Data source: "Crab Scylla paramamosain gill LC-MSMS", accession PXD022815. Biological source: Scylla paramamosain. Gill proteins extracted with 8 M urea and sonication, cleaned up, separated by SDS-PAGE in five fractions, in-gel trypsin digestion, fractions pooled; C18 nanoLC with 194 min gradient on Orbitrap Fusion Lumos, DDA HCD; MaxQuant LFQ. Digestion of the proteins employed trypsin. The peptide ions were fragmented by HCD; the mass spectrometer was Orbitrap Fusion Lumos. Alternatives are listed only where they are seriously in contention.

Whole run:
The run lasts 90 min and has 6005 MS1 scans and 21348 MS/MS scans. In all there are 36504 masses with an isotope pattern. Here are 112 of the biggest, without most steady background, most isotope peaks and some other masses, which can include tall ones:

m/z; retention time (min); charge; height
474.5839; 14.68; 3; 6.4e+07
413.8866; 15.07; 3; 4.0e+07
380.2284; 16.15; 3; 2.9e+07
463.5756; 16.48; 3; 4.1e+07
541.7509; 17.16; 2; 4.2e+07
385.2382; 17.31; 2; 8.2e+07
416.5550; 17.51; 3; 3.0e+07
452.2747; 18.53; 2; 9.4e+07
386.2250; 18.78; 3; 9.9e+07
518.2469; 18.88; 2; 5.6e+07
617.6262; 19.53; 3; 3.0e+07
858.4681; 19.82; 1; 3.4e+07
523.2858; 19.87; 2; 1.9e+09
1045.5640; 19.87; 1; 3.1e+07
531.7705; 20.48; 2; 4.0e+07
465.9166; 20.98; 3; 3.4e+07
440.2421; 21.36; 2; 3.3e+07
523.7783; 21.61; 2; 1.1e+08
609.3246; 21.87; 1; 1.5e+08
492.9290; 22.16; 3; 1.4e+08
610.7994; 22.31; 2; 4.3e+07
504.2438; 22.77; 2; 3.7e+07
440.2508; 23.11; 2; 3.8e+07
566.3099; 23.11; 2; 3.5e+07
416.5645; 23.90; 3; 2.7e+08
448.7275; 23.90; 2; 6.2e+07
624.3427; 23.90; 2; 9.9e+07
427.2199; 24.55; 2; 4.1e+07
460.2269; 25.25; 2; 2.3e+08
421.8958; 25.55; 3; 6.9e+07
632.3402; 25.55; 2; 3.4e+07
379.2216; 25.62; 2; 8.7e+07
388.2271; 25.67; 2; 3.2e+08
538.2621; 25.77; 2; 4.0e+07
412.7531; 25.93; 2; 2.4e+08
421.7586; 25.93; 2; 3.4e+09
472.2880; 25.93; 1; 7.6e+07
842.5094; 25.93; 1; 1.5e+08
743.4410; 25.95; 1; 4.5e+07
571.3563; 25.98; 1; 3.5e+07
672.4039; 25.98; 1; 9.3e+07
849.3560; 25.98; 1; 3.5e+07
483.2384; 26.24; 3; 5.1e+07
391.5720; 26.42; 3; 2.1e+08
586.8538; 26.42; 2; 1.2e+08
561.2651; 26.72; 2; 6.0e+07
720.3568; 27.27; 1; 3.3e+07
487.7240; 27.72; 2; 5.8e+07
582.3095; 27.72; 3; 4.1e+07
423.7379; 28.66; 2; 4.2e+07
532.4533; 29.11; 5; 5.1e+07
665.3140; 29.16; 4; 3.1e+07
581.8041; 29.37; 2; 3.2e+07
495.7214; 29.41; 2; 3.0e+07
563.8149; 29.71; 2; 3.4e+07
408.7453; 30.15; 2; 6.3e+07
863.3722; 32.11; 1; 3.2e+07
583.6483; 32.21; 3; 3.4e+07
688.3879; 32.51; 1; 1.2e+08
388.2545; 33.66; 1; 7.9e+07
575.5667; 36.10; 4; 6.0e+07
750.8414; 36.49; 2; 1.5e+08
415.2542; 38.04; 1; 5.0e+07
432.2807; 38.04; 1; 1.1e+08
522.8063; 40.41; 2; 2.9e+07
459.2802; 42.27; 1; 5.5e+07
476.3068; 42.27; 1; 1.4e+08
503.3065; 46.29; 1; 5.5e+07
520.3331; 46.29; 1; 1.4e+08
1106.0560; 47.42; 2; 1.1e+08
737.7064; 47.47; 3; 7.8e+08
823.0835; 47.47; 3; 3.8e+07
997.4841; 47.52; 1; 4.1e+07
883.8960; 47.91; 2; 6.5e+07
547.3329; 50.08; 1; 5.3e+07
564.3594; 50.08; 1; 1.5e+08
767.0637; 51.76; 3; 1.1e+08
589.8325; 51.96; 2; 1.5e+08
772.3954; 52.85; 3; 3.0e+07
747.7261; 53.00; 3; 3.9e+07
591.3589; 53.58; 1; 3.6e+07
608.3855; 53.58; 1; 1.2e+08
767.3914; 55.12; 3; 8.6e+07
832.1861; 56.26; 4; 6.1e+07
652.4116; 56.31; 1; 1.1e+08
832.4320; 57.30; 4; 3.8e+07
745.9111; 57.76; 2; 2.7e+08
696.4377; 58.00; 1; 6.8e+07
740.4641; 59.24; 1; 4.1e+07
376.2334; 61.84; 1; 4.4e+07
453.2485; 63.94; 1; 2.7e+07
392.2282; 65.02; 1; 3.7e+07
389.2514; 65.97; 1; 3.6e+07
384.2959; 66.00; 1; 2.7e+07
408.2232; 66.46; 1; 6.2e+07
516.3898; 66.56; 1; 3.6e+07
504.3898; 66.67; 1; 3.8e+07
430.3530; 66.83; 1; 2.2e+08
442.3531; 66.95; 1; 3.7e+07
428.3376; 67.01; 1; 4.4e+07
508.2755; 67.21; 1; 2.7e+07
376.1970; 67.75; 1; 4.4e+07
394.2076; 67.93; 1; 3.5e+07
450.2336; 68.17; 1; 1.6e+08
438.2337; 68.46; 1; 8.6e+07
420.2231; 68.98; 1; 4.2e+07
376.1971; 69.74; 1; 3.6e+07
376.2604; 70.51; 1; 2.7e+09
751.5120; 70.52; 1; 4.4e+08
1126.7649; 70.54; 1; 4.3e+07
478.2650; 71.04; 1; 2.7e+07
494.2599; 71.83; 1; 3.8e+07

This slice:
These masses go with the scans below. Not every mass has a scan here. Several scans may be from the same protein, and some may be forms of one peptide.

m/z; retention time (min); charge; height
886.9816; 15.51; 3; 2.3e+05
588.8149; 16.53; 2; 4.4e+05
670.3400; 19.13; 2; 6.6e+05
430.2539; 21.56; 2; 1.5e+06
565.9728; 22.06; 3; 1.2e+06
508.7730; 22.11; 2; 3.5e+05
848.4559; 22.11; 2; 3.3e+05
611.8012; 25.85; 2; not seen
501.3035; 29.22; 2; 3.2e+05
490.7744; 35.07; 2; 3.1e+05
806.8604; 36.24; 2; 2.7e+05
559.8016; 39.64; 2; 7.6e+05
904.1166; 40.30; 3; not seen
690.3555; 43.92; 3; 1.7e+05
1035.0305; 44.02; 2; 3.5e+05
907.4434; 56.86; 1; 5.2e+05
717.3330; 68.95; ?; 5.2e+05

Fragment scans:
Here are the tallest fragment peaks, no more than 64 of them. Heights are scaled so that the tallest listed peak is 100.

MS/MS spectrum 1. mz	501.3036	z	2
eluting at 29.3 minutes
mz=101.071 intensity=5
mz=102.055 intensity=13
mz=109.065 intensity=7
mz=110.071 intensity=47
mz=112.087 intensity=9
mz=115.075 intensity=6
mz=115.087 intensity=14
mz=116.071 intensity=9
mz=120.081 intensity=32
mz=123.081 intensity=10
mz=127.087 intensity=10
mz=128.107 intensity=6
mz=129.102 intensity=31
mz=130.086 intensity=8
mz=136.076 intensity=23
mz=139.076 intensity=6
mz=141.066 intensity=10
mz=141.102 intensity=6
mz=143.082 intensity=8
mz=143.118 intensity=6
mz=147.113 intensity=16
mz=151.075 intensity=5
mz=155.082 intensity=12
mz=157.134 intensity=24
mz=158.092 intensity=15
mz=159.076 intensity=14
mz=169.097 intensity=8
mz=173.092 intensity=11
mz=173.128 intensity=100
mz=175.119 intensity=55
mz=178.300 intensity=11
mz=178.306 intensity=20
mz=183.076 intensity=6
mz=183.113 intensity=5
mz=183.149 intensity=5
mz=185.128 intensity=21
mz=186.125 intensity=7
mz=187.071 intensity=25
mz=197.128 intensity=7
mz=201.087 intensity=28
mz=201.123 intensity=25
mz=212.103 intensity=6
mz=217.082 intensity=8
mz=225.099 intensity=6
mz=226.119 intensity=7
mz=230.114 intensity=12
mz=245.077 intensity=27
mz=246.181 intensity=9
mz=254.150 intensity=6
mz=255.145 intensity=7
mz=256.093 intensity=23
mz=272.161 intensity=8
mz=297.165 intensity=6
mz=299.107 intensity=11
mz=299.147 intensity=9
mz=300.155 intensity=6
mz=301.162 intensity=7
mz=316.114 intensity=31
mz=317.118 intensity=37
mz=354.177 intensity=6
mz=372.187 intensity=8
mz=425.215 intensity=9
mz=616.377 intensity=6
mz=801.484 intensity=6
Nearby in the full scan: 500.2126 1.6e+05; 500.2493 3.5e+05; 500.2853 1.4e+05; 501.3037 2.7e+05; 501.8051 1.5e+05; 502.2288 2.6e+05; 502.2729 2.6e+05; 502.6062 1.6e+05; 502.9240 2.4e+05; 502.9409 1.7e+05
Match: SIAAATGALVK, probability 0.90
Protein: Talin-2 (O3P69_000954, A0AAW0UWY4)
Explained peaks: a2 (173.128), y1-H2O (129.102), b2 (201.123), y1 (147.113), y2 (246.181), y1-NH3 (130.086), b3 (272.161), y9 (801.484), b3-H2O (254.150), b2-H2O (183.113)

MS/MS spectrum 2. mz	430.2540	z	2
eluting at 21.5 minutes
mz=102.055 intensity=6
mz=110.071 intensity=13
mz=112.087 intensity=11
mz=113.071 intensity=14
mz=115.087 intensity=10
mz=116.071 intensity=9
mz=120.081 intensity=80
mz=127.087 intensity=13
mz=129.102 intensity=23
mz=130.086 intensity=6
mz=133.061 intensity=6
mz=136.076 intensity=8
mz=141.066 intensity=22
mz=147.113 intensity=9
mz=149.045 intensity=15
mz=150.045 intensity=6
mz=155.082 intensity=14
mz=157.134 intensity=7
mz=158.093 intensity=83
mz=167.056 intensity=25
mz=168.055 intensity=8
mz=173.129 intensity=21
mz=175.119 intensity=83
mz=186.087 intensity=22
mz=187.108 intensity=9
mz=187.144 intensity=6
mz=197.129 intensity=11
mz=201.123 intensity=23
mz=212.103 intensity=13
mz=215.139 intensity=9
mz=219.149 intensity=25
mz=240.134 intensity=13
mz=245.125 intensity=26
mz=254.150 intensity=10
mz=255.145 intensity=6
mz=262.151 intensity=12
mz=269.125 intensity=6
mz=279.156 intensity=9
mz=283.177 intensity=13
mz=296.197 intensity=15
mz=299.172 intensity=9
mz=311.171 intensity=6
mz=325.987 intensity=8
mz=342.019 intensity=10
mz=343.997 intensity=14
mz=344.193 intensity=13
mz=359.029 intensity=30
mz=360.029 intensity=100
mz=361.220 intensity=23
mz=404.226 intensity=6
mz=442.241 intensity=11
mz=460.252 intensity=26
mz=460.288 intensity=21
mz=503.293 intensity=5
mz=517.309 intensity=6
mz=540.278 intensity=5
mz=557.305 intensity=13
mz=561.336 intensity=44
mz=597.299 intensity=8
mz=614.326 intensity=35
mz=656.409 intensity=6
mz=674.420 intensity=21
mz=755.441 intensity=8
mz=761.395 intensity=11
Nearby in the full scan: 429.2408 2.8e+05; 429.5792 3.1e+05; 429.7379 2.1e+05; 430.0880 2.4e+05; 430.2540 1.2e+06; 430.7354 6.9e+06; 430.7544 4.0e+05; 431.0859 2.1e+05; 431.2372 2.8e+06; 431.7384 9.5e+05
Match: NALTVVSR, probability 0.99
Protein: Talin-2 (O3P69_000954, A0AAW0UWY4)
Explained peaks: a2 (158.093), y1 (175.119), y5 (561.336), y2-NH3 (245.125), y3 (361.220), b2 (186.087), y6 (674.420), y4 (460.288), y3-NH3 (344.193), y2 (262.151), imm. R-NH3 (112.087), b3 (299.172), y6-H2O (656.409)
Probably co-isolated: VFGPGVER [z=2] - y4 (460.252), b6 (557.305), y6 (614.326), y7 (761.395)

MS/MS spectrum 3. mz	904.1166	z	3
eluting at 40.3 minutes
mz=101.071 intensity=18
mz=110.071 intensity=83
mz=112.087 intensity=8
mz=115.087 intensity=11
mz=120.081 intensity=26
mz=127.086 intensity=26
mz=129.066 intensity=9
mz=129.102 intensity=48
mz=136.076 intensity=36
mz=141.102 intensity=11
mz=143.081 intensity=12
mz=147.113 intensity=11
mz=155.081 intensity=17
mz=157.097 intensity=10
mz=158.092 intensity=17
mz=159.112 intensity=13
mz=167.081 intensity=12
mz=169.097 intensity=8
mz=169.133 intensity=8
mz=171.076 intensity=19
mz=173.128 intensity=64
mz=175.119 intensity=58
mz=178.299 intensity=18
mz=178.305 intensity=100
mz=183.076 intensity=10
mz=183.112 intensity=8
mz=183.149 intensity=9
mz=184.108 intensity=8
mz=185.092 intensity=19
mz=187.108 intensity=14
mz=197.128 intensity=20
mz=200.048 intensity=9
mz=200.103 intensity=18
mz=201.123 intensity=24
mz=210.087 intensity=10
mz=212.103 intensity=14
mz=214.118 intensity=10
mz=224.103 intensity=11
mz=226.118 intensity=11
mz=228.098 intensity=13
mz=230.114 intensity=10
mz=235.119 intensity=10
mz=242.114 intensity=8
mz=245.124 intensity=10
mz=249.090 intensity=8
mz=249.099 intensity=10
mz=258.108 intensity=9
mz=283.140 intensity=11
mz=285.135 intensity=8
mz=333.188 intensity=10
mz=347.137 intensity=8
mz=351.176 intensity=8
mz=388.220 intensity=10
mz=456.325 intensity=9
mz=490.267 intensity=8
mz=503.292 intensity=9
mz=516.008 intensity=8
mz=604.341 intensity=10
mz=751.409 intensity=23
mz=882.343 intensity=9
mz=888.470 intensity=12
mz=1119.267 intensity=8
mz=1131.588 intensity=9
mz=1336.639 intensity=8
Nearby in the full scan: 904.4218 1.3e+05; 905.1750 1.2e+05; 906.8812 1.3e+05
Match: TVGSTM[Oxidation]AQLLTSSTQGNQHFTGLASR at M+1, probability 0.90
Protein: Talin-2 (O3P69_000954, A0AAW0UWY4)
Explained peaks: imm. H (110.071), a2 (173.128), y1 (175.119), imm. F (120.081), b2 (201.123), y7 (751.409), imm. Q (101.071), y1-NH3 (158.092), y8 (888.470), y6 (604.341), y3 (333.188), y2-NH3 (245.124), y5 (503.292), b2-H2O (183.112), int(M[Oxidation]AQ) (347.137), imm. R-NH3 (112.087)

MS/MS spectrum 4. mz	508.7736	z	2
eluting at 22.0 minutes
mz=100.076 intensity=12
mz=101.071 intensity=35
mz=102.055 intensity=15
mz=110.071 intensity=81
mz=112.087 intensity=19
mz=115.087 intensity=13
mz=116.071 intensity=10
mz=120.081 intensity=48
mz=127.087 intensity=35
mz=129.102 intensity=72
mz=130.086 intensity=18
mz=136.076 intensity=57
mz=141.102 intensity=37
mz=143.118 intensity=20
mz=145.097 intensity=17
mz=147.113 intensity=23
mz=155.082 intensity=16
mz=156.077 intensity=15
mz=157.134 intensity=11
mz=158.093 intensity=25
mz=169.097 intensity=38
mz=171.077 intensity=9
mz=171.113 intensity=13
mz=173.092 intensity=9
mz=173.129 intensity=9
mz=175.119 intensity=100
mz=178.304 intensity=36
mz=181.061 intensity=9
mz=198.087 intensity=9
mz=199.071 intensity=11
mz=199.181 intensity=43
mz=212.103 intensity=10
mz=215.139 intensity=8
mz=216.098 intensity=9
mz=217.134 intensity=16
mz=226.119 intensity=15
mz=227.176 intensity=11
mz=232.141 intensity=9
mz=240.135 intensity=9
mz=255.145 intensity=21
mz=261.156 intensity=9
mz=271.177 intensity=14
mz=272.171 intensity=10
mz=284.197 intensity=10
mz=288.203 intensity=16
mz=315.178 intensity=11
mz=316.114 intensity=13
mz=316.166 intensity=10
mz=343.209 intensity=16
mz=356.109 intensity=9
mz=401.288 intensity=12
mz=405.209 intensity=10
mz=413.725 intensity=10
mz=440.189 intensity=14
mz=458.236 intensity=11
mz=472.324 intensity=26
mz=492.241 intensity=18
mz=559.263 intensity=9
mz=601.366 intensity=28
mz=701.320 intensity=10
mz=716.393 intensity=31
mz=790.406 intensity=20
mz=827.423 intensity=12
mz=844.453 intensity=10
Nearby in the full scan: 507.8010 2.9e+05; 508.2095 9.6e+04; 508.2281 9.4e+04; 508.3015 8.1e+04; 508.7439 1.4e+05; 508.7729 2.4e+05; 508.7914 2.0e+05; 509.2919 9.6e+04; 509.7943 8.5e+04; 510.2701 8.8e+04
Match: ATQDEALLR, probability 0.99
Protein: Talin-2 (O3P69_000954, A0AAW0UWY4)
Explained peaks: y1 (175.119), imm. Q (101.071), y6 (716.393), y5 (601.366), y4 (472.324), y1-NH3 (158.093), imm. R-NH3 (112.087), a2 (145.097), b2-H2O (155.082), y2 (288.203), imm. E (102.055), y2-NH3 (271.177), int(DEA) (316.114), y3 (401.288), y7-NH3 (827.423), y7-H2O^2 (413.725), y7 (844.453), b2 (173.092)

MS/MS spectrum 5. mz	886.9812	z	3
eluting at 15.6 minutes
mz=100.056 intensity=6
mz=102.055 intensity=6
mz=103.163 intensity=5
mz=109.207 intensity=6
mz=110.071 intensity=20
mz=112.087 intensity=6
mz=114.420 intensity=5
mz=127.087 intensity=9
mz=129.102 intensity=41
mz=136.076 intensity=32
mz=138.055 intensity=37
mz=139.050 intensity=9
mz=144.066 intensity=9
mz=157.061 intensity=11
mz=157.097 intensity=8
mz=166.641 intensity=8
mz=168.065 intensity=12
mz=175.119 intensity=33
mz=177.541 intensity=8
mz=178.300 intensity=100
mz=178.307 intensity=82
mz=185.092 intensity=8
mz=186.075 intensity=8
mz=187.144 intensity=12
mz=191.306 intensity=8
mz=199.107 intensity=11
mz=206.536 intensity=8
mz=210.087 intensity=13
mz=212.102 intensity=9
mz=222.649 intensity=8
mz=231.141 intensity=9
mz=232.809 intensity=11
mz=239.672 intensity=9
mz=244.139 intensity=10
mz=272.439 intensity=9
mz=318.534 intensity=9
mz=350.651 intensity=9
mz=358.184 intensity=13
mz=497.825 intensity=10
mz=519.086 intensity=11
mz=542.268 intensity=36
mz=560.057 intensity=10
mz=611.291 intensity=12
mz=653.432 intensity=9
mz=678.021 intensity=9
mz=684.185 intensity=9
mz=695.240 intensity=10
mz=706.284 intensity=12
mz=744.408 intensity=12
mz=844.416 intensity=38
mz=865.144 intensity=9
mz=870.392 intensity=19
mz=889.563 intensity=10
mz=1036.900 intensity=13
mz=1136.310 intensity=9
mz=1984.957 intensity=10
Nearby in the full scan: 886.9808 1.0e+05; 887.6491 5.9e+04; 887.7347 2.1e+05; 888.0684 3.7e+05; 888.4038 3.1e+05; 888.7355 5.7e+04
Match: none found

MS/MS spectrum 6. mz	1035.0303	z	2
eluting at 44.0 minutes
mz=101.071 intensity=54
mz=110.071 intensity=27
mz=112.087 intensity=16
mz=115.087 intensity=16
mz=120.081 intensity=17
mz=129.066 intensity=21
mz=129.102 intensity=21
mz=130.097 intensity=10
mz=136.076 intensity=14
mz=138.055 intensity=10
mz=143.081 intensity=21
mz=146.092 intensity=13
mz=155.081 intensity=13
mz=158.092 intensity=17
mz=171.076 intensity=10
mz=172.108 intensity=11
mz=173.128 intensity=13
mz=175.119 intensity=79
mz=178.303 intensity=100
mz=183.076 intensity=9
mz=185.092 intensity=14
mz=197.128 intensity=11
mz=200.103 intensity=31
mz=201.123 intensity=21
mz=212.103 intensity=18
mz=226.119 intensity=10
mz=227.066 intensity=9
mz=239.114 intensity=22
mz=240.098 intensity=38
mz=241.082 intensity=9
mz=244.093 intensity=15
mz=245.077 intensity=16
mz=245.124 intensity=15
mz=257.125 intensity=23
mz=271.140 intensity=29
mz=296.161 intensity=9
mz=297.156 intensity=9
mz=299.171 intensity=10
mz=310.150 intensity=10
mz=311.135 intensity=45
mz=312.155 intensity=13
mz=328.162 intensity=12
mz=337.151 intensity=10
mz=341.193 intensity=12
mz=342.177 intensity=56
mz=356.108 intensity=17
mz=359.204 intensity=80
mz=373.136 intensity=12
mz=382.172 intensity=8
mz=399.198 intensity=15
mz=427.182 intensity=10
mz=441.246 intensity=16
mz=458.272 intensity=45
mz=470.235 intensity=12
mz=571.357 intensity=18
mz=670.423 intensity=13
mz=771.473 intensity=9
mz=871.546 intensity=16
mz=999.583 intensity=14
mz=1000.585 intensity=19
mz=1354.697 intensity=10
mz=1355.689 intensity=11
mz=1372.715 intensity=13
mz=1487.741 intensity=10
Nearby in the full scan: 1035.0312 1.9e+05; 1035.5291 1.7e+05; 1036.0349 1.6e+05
Match: AAQQAIDQEDEVTVIVPSR, probability 0.99
Protein: Talin-2 (O3P69_000954, A0AAW0UWY4)
Explained peaks: y3 (359.204), y1 (175.119), y3-NH3 (342.177), imm. Q (101.071), y4 (458.272), b3 (271.140), b2 (143.081), y5 (571.357), y1-NH3 (158.092), a2 (115.087), imm. R-NH3 (112.087), y4-NH3 (441.246), b4 (399.198), y2-NH3 (245.124), y9 (999.583), y6 (670.423), y3-H2O (341.193), b5 (470.235), int(DQE) (373.136), int(AQQ) (328.162), y7 (771.473), b4-NH3 (382.172)

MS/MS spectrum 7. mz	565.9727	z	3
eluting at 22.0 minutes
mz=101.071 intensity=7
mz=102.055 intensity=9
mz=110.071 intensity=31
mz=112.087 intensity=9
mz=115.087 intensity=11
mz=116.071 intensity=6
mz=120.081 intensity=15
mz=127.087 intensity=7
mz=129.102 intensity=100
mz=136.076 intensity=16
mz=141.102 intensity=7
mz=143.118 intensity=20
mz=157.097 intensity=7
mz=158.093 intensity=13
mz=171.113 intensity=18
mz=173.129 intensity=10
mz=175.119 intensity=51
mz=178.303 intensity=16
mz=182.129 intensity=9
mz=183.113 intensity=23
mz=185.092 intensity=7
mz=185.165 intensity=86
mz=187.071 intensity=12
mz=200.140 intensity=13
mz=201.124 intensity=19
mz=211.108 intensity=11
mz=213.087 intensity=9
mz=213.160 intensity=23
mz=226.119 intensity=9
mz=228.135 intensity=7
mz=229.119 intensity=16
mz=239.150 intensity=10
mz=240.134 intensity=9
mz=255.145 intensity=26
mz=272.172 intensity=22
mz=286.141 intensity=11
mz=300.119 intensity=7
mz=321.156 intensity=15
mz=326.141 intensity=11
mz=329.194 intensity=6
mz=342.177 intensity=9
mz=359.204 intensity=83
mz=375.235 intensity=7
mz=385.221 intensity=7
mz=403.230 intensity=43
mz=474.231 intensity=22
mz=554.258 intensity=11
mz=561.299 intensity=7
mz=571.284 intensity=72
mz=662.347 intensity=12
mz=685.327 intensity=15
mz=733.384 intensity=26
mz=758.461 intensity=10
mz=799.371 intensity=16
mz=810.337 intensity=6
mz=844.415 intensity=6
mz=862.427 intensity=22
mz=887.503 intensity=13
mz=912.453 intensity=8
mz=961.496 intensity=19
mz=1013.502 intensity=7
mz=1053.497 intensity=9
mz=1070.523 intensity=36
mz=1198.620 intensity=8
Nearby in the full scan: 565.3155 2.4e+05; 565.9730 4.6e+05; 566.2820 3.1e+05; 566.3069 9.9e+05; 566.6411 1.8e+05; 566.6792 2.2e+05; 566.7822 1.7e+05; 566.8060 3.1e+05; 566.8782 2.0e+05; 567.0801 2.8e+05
Match: LVEGVKGTINNPDSPR, probability 0.99
Protein: Talin-2 (O3P69_000954, A0AAW0UWY4)
Explained peaks: int(GV-CO) (129.102), a2 (185.165), y3 (359.204), y5 (571.284), y1 (175.119), y10 (1070.523), y2-NH3 (255.145), b2 (213.160), y4 (474.231), y2 (272.172), int(VE-CO) (201.124), int(VE) (229.119), y7 (799.371), y6 (685.327), y1-NH3 (158.093), int(IN-CO) (200.140), int(EG) (187.071), int(VEG) (286.141), int(VE-H2O) (211.108), y5-NH3 (554.258), imm. E (102.055), y3-NH3 (342.177), y10-NH3 (1053.497), imm. R-NH3 (112.087), int(PD) (213.087), y11 (1198.620), y8 (912.453), y9 (1013.502), int(SP) (185.092), int(GV) (157.097), int(PDS) (300.119), int(IN) (228.135)
Probably co-isolated: AVVEATGESLR [z=2] - b2 (171.113), y3 (375.235), y5 (561.299), y6 (662.347), y7 (733.384), y8 (862.427), y9 (961.496)

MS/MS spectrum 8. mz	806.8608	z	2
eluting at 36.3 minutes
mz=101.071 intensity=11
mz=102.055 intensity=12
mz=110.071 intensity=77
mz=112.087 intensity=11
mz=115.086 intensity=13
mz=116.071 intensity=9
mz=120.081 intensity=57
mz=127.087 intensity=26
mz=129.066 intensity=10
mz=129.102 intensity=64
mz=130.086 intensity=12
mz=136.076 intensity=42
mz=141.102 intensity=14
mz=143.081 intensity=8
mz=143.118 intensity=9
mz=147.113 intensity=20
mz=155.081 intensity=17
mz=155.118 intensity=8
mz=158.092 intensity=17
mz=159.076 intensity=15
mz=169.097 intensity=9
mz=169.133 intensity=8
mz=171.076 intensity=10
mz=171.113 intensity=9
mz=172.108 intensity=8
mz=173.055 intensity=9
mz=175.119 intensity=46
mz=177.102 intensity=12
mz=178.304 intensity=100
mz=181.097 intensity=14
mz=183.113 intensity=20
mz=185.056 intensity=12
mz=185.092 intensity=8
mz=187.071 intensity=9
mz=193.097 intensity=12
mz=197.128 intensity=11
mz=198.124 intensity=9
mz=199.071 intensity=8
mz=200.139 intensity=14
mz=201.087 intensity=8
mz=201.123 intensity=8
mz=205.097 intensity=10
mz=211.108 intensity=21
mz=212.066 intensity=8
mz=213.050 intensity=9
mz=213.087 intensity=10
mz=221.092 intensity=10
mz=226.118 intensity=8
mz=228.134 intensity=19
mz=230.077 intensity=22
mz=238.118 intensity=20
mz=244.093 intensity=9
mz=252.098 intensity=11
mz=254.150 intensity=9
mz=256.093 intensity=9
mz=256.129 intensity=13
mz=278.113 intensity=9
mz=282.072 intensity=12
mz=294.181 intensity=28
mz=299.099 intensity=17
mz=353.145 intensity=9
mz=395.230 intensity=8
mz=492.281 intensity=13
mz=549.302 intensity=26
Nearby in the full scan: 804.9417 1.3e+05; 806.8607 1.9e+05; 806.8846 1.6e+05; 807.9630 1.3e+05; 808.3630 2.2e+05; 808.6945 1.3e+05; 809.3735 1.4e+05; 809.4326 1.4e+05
Match: INDSAEGFDDGPTFK, probability 0.90
Protein: Talin-2 (O3P69_000954, A0AAW0UWY4)
Explained peaks: y1-H2O (129.102), imm. F (120.081), y2 (294.181), y5 (549.302), b2-NH3 (211.108), y1 (147.113), b2 (228.134), a2 (200.139), y4 (492.281), y1-NH3 (130.086), imm. E (102.055), y3 (395.230)

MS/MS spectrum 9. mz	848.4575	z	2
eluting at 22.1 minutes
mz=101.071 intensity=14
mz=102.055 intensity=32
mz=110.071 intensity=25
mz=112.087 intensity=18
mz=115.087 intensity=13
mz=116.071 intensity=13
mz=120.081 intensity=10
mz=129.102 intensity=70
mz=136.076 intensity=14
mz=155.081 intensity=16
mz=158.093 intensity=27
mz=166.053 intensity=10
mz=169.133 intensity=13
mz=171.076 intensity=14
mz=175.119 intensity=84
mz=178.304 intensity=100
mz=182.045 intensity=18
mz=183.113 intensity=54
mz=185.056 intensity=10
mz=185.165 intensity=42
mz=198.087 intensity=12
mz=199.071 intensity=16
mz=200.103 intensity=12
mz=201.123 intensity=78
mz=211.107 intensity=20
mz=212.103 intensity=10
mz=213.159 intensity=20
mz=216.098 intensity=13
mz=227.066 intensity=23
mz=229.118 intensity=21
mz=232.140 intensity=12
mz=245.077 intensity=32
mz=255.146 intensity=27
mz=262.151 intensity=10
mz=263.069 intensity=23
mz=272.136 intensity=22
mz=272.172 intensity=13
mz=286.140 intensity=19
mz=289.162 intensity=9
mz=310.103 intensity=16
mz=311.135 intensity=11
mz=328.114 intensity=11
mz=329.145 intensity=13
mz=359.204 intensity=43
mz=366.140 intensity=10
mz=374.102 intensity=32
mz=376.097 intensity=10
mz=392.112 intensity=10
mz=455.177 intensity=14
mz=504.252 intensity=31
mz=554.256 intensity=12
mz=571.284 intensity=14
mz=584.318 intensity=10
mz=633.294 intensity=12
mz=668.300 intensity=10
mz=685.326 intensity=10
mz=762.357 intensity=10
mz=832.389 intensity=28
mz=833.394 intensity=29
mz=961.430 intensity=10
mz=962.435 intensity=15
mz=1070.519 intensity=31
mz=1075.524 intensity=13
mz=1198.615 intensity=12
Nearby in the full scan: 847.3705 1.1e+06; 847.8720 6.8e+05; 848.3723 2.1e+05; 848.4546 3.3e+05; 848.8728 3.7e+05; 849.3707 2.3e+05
The same neutral mass as scan 7, at another charge and at about the same time. Shared peaks include scan 7's b2, y1, y2, y3, y5, y6, y10 and y11.
Match: LVEGVKGTINNPDSPR, probability 0.99
Protein: Talin-2 (O3P69_000954, A0AAW0UWY4)
Explained peaks: y1 (175.119), y3 (359.204), a2 (185.165), imm. E (102.055), y10 (1070.519), y1-NH3 (158.093), y2-NH3 (255.146), b2 (213.159), int(VEG) (286.140), imm. R-NH3 (112.087), y5 (571.284), y2 (272.172), y11 (1198.615), y5-NH3 (554.256), y6 (685.326), y6-NH3 (668.300)
Probably co-isolated: EVEDM[Oxidation]LEAQESQNR [z=2] - b2 (229.118), y2 (289.162), y4 (504.252), y5 (633.294), y7 (832.389), y8 (961.430)

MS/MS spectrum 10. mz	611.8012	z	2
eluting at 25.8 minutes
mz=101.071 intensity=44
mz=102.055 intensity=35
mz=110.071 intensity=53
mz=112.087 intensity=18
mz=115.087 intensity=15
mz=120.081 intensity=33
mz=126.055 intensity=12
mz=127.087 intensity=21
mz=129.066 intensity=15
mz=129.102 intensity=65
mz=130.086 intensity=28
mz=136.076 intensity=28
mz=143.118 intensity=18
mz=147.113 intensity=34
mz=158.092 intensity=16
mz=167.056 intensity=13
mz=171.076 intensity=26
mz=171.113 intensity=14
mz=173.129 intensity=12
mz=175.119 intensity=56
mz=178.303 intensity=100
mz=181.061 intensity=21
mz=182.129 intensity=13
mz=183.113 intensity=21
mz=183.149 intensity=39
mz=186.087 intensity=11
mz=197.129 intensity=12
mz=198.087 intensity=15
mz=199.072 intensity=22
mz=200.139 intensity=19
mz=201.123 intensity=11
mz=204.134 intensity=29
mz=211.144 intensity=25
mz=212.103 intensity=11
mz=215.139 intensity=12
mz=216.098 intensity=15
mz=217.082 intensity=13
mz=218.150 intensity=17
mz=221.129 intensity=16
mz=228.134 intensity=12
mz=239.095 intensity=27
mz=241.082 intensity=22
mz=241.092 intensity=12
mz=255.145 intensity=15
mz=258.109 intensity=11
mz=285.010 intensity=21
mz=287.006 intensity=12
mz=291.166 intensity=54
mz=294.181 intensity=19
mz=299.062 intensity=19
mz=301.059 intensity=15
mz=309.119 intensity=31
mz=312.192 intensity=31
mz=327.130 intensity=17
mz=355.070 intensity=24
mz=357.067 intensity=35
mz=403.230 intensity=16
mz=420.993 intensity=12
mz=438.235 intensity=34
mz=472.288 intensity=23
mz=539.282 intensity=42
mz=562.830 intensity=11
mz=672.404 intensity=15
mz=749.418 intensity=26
Match: ESQEPITFSGK, probability 0.99
Protein: Talin-2 (O3P69_000954, A0AAW0UWY4)
Explained peaks: y1-H2O (129.102), y3 (291.166), imm. Q (101.071), y5 (539.282), a1 (102.055), y4 (438.235), y1 (147.113), imm. F (120.081), int(PIT) (312.192), y2 (204.134), y1-NH3 (130.086), y7 (749.418), b2-H2O (199.072), int(PIT-H2O) (294.181), b3-H2O (327.130), b2 (217.082)

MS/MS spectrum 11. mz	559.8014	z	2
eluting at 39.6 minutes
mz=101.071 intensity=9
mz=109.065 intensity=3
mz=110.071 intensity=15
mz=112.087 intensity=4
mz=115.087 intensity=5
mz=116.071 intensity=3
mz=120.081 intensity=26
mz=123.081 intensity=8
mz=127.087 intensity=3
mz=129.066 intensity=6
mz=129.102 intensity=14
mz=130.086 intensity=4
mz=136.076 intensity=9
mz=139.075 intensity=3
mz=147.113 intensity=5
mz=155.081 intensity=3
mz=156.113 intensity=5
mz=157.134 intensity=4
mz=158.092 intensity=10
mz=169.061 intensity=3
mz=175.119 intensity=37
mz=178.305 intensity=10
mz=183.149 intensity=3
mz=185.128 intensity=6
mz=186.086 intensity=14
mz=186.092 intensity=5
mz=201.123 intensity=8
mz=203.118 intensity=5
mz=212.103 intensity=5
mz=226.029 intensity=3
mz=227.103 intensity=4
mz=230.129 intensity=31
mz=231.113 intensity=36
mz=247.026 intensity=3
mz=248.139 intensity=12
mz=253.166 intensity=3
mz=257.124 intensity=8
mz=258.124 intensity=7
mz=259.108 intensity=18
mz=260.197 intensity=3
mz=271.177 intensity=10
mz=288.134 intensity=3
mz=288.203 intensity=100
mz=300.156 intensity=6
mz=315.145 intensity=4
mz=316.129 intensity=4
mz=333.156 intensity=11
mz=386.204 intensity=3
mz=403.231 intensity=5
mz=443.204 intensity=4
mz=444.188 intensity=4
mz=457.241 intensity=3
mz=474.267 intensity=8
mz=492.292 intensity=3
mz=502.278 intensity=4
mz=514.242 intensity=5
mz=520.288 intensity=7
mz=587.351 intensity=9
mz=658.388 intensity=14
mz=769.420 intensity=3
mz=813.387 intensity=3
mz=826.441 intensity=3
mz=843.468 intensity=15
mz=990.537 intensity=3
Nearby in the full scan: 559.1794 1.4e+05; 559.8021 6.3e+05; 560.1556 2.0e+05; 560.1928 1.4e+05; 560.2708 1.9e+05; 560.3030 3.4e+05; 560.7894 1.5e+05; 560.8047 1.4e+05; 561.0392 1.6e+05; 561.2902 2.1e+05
Match: QFGQALADLR, probability 0.99
Protein: Talin-2 (O3P69_000954, A0AAW0UWY4)
Explained peaks: y2 (288.203), y1 (175.119), imm. F (120.081), b2-NH3 (259.108), y8 (843.468), y6 (658.388), int(GQ) (186.086), a2 (248.139), b3 (333.156), y2-NH3 (271.177), y1-NH3 (158.092), y5 (587.351), a1 (101.071), y4 (474.267), int(GQA) (257.124), b2-H2O (258.124), int(AL) (185.128), int(LAD) (300.156), b5-H2O (514.242), y3 (403.231), b3-H2O (315.145), b4-NH3 (444.188), int(AL-CO) (157.134), imm. R-NH3 (112.087), b4-H2O (443.204), b3-NH3 (316.129), y8-NH3 (826.441), y9 (990.537), b8-H2O (813.387), y7-NH3 (769.420), y4-NH3 (457.241), y3-NH3 (386.204)

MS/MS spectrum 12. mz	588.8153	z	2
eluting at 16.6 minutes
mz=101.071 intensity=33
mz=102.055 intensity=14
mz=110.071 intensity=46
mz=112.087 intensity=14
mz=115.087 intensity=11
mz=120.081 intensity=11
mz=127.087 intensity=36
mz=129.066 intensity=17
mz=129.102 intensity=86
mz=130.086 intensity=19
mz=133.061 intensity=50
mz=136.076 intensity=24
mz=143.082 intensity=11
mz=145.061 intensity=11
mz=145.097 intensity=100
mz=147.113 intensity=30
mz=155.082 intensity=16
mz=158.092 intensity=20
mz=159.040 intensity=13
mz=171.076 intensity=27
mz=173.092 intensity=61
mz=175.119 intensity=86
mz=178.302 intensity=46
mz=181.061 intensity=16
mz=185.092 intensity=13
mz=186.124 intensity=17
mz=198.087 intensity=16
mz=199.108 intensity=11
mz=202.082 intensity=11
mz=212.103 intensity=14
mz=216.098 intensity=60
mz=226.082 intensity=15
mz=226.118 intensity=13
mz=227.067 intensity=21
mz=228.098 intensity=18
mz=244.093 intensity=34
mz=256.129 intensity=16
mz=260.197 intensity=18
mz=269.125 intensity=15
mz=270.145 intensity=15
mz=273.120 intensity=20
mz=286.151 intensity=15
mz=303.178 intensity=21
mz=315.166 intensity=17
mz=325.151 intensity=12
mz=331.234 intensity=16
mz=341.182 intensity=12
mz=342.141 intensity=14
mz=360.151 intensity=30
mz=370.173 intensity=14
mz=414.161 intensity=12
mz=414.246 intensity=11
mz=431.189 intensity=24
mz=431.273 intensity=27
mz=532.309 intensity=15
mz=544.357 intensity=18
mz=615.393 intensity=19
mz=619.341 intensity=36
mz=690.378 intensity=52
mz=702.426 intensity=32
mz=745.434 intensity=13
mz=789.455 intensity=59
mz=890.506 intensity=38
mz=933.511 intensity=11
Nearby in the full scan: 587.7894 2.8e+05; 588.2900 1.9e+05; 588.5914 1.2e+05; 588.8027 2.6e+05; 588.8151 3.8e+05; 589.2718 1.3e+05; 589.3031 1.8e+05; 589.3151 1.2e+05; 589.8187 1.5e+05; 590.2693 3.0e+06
Match: TATNVASSNALK, probability 0.99
Protein: Talin-2 (O3P69_000954, A0AAW0UWY4)
Explained peaks: a2 (145.097), y1-H2O (129.102), b2 (173.092), y7 (690.378), y6 (619.341), int(ASSN) (360.151), y1 (147.113), int(SNA) (273.120), y1-NH3 (130.086), y2 (260.197), int(TNV) (315.166), b2-H2O (155.082), b3-H2O (256.129), y3 (331.234), y5 (532.309), b4-H2O (370.173)

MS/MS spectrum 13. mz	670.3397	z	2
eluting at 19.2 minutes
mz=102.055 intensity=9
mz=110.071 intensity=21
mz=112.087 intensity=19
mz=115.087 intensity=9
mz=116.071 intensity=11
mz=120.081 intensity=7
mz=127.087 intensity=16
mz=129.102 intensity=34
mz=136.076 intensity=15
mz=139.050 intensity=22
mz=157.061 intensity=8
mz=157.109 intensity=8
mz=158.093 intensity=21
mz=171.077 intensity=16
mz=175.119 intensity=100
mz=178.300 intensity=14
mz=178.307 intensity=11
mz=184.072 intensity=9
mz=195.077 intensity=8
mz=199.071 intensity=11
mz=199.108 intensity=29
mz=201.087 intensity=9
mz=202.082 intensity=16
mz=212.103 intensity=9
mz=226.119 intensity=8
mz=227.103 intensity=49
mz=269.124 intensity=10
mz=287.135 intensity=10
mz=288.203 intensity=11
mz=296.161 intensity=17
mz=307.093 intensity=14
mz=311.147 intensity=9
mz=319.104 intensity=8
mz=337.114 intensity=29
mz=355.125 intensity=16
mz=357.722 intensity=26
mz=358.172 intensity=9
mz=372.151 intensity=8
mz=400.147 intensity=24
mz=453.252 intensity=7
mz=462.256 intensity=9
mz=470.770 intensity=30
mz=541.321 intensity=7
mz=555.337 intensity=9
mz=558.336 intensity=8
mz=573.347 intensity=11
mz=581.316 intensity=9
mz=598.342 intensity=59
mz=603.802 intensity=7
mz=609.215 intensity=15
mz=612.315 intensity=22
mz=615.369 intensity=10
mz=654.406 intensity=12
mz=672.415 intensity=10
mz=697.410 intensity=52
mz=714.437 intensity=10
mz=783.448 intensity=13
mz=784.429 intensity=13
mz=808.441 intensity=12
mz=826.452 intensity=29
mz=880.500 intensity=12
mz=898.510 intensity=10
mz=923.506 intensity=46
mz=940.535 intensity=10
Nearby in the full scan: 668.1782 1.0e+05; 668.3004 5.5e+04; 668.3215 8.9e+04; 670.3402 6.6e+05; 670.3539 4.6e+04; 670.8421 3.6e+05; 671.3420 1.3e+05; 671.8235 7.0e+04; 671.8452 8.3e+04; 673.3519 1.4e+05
Match: [Gln->pyro-Glu]-QSSNPEVGNRLR, probability 0.99
Protein: Talin-2 (O3P69_000954, A0AAW0UWY4)
Explained peaks: y1 (175.119), y5-NH3 (598.342), y6-NH3 (697.410), int(PE) (227.103), y8-NH3 (923.506), y8^2 (470.770), y7-NH3 (826.452), int(PE-CO) (199.108), y6^2 (357.722), b4 (400.147), y1-NH3 (158.093), imm. R-NH3 (112.087), int(SN) (202.082), a2 (171.077), b6-NH3 (609.215), b2 (199.071), y2 (288.203), y6 (714.437), y5 (615.369), y8 (940.535), y8-NH3^2 (462.256), int(SN-H2O) (184.072), imm. E (102.055), int(NP) (212.103), y1-H2O (157.109), a4 (372.151), y4-NH3 (541.321)

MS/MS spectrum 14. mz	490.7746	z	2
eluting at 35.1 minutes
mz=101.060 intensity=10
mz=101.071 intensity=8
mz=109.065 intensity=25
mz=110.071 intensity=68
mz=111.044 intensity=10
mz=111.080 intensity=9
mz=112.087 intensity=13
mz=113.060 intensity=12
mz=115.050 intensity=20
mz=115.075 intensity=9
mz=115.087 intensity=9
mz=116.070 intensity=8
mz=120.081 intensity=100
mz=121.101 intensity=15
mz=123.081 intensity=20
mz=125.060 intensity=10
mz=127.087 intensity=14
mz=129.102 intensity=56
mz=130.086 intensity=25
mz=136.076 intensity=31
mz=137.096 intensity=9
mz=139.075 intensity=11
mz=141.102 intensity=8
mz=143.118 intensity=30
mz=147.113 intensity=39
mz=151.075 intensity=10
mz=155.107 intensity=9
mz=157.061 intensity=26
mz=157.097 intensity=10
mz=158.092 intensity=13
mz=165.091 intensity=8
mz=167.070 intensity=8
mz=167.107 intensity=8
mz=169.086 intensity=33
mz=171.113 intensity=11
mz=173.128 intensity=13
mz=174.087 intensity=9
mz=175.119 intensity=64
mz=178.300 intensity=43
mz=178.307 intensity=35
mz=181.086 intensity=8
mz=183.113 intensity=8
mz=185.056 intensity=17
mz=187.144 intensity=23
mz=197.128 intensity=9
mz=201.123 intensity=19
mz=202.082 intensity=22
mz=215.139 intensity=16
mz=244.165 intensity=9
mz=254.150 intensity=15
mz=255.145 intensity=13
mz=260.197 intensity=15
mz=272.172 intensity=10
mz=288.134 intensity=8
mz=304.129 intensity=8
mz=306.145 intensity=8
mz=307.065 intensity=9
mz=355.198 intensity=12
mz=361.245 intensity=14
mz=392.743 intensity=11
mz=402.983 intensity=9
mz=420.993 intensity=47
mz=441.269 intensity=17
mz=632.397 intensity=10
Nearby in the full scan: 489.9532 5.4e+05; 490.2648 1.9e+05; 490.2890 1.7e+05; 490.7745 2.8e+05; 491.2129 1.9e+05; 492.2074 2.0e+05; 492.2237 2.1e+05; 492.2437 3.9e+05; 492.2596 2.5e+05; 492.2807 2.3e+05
Match: SNFGTLTLK, probability 0.75 / another sequence or form, probability 0.25
Protein: Talin-2 (O3P69_000954, A0AAW0UWY4), if the peptide is right
Explained peaks: imm. F (120.081), y1-H2O (129.102), y1 (147.113), y1-NH3 (130.086), b2 (202.082), b2-NH3 (185.056), y2 (260.197), y3 (361.245), y6 (632.397), a2 (174.087), int(FGT-H2O) (288.134), int(FGT) (306.145)

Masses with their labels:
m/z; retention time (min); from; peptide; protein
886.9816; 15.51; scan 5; no label; -
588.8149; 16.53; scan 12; TATNVASSNALK; Talin-2 (A0AAW0UWY4)
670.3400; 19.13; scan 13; [Gln->pyro-Glu]-QSSNPEVGNRLR; Talin-2 (A0AAW0UWY4)
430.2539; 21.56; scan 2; NALTVVSR; Talin-2 (A0AAW0UWY4)
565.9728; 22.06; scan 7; LVEGVKGTINNPDSPR; Talin-2 (A0AAW0UWY4)
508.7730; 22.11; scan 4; ATQDEALLR; Talin-2 (A0AAW0UWY4)
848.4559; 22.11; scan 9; LVEGVKGTINNPDSPR; Talin-2 (A0AAW0UWY4)
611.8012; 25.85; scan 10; ESQEPITFSGK; Talin-2 (A0AAW0UWY4)
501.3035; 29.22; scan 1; SIAAATGALVK; Talin-2 (A0AAW0UWY4)
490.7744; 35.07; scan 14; SNFGTLTLK (uncertain); Talin-2 (A0AAW0UWY4), if the peptide is right
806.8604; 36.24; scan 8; INDSAEGFDDGPTFK; Talin-2 (A0AAW0UWY4)
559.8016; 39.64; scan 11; QFGQALADLR; Talin-2 (A0AAW0UWY4)
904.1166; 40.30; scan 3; TVGSTM[Oxidation]AQLLTSSTQGNQHFTGLASR at M+1; Talin-2 (A0AAW0UWY4)
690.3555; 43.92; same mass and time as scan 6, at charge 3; AAQQAIDQEDEVTVIVPSR; Talin-2 (A0AAW0UWY4)
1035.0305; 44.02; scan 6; AAQQAIDQEDEVTVIVPSR; Talin-2 (A0AAW0UWY4)
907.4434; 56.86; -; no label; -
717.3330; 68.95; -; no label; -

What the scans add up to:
- Scans 1, 2, 3, 4, 6, 7, 8, 9, 10, 11, 12 and 13: 11 peptides of Talin-2 (O3P69_000954, A0AAW0UWY4). These scans cover residues 774-782, 916-927, 982-997, 1042-1051, 1113-1138, 1610-1620, 1923-1934, 2284-2291, 2369-2379, 2491-2509 and 2634-2648 of its 2708 residues. Scan 14 may belong here too.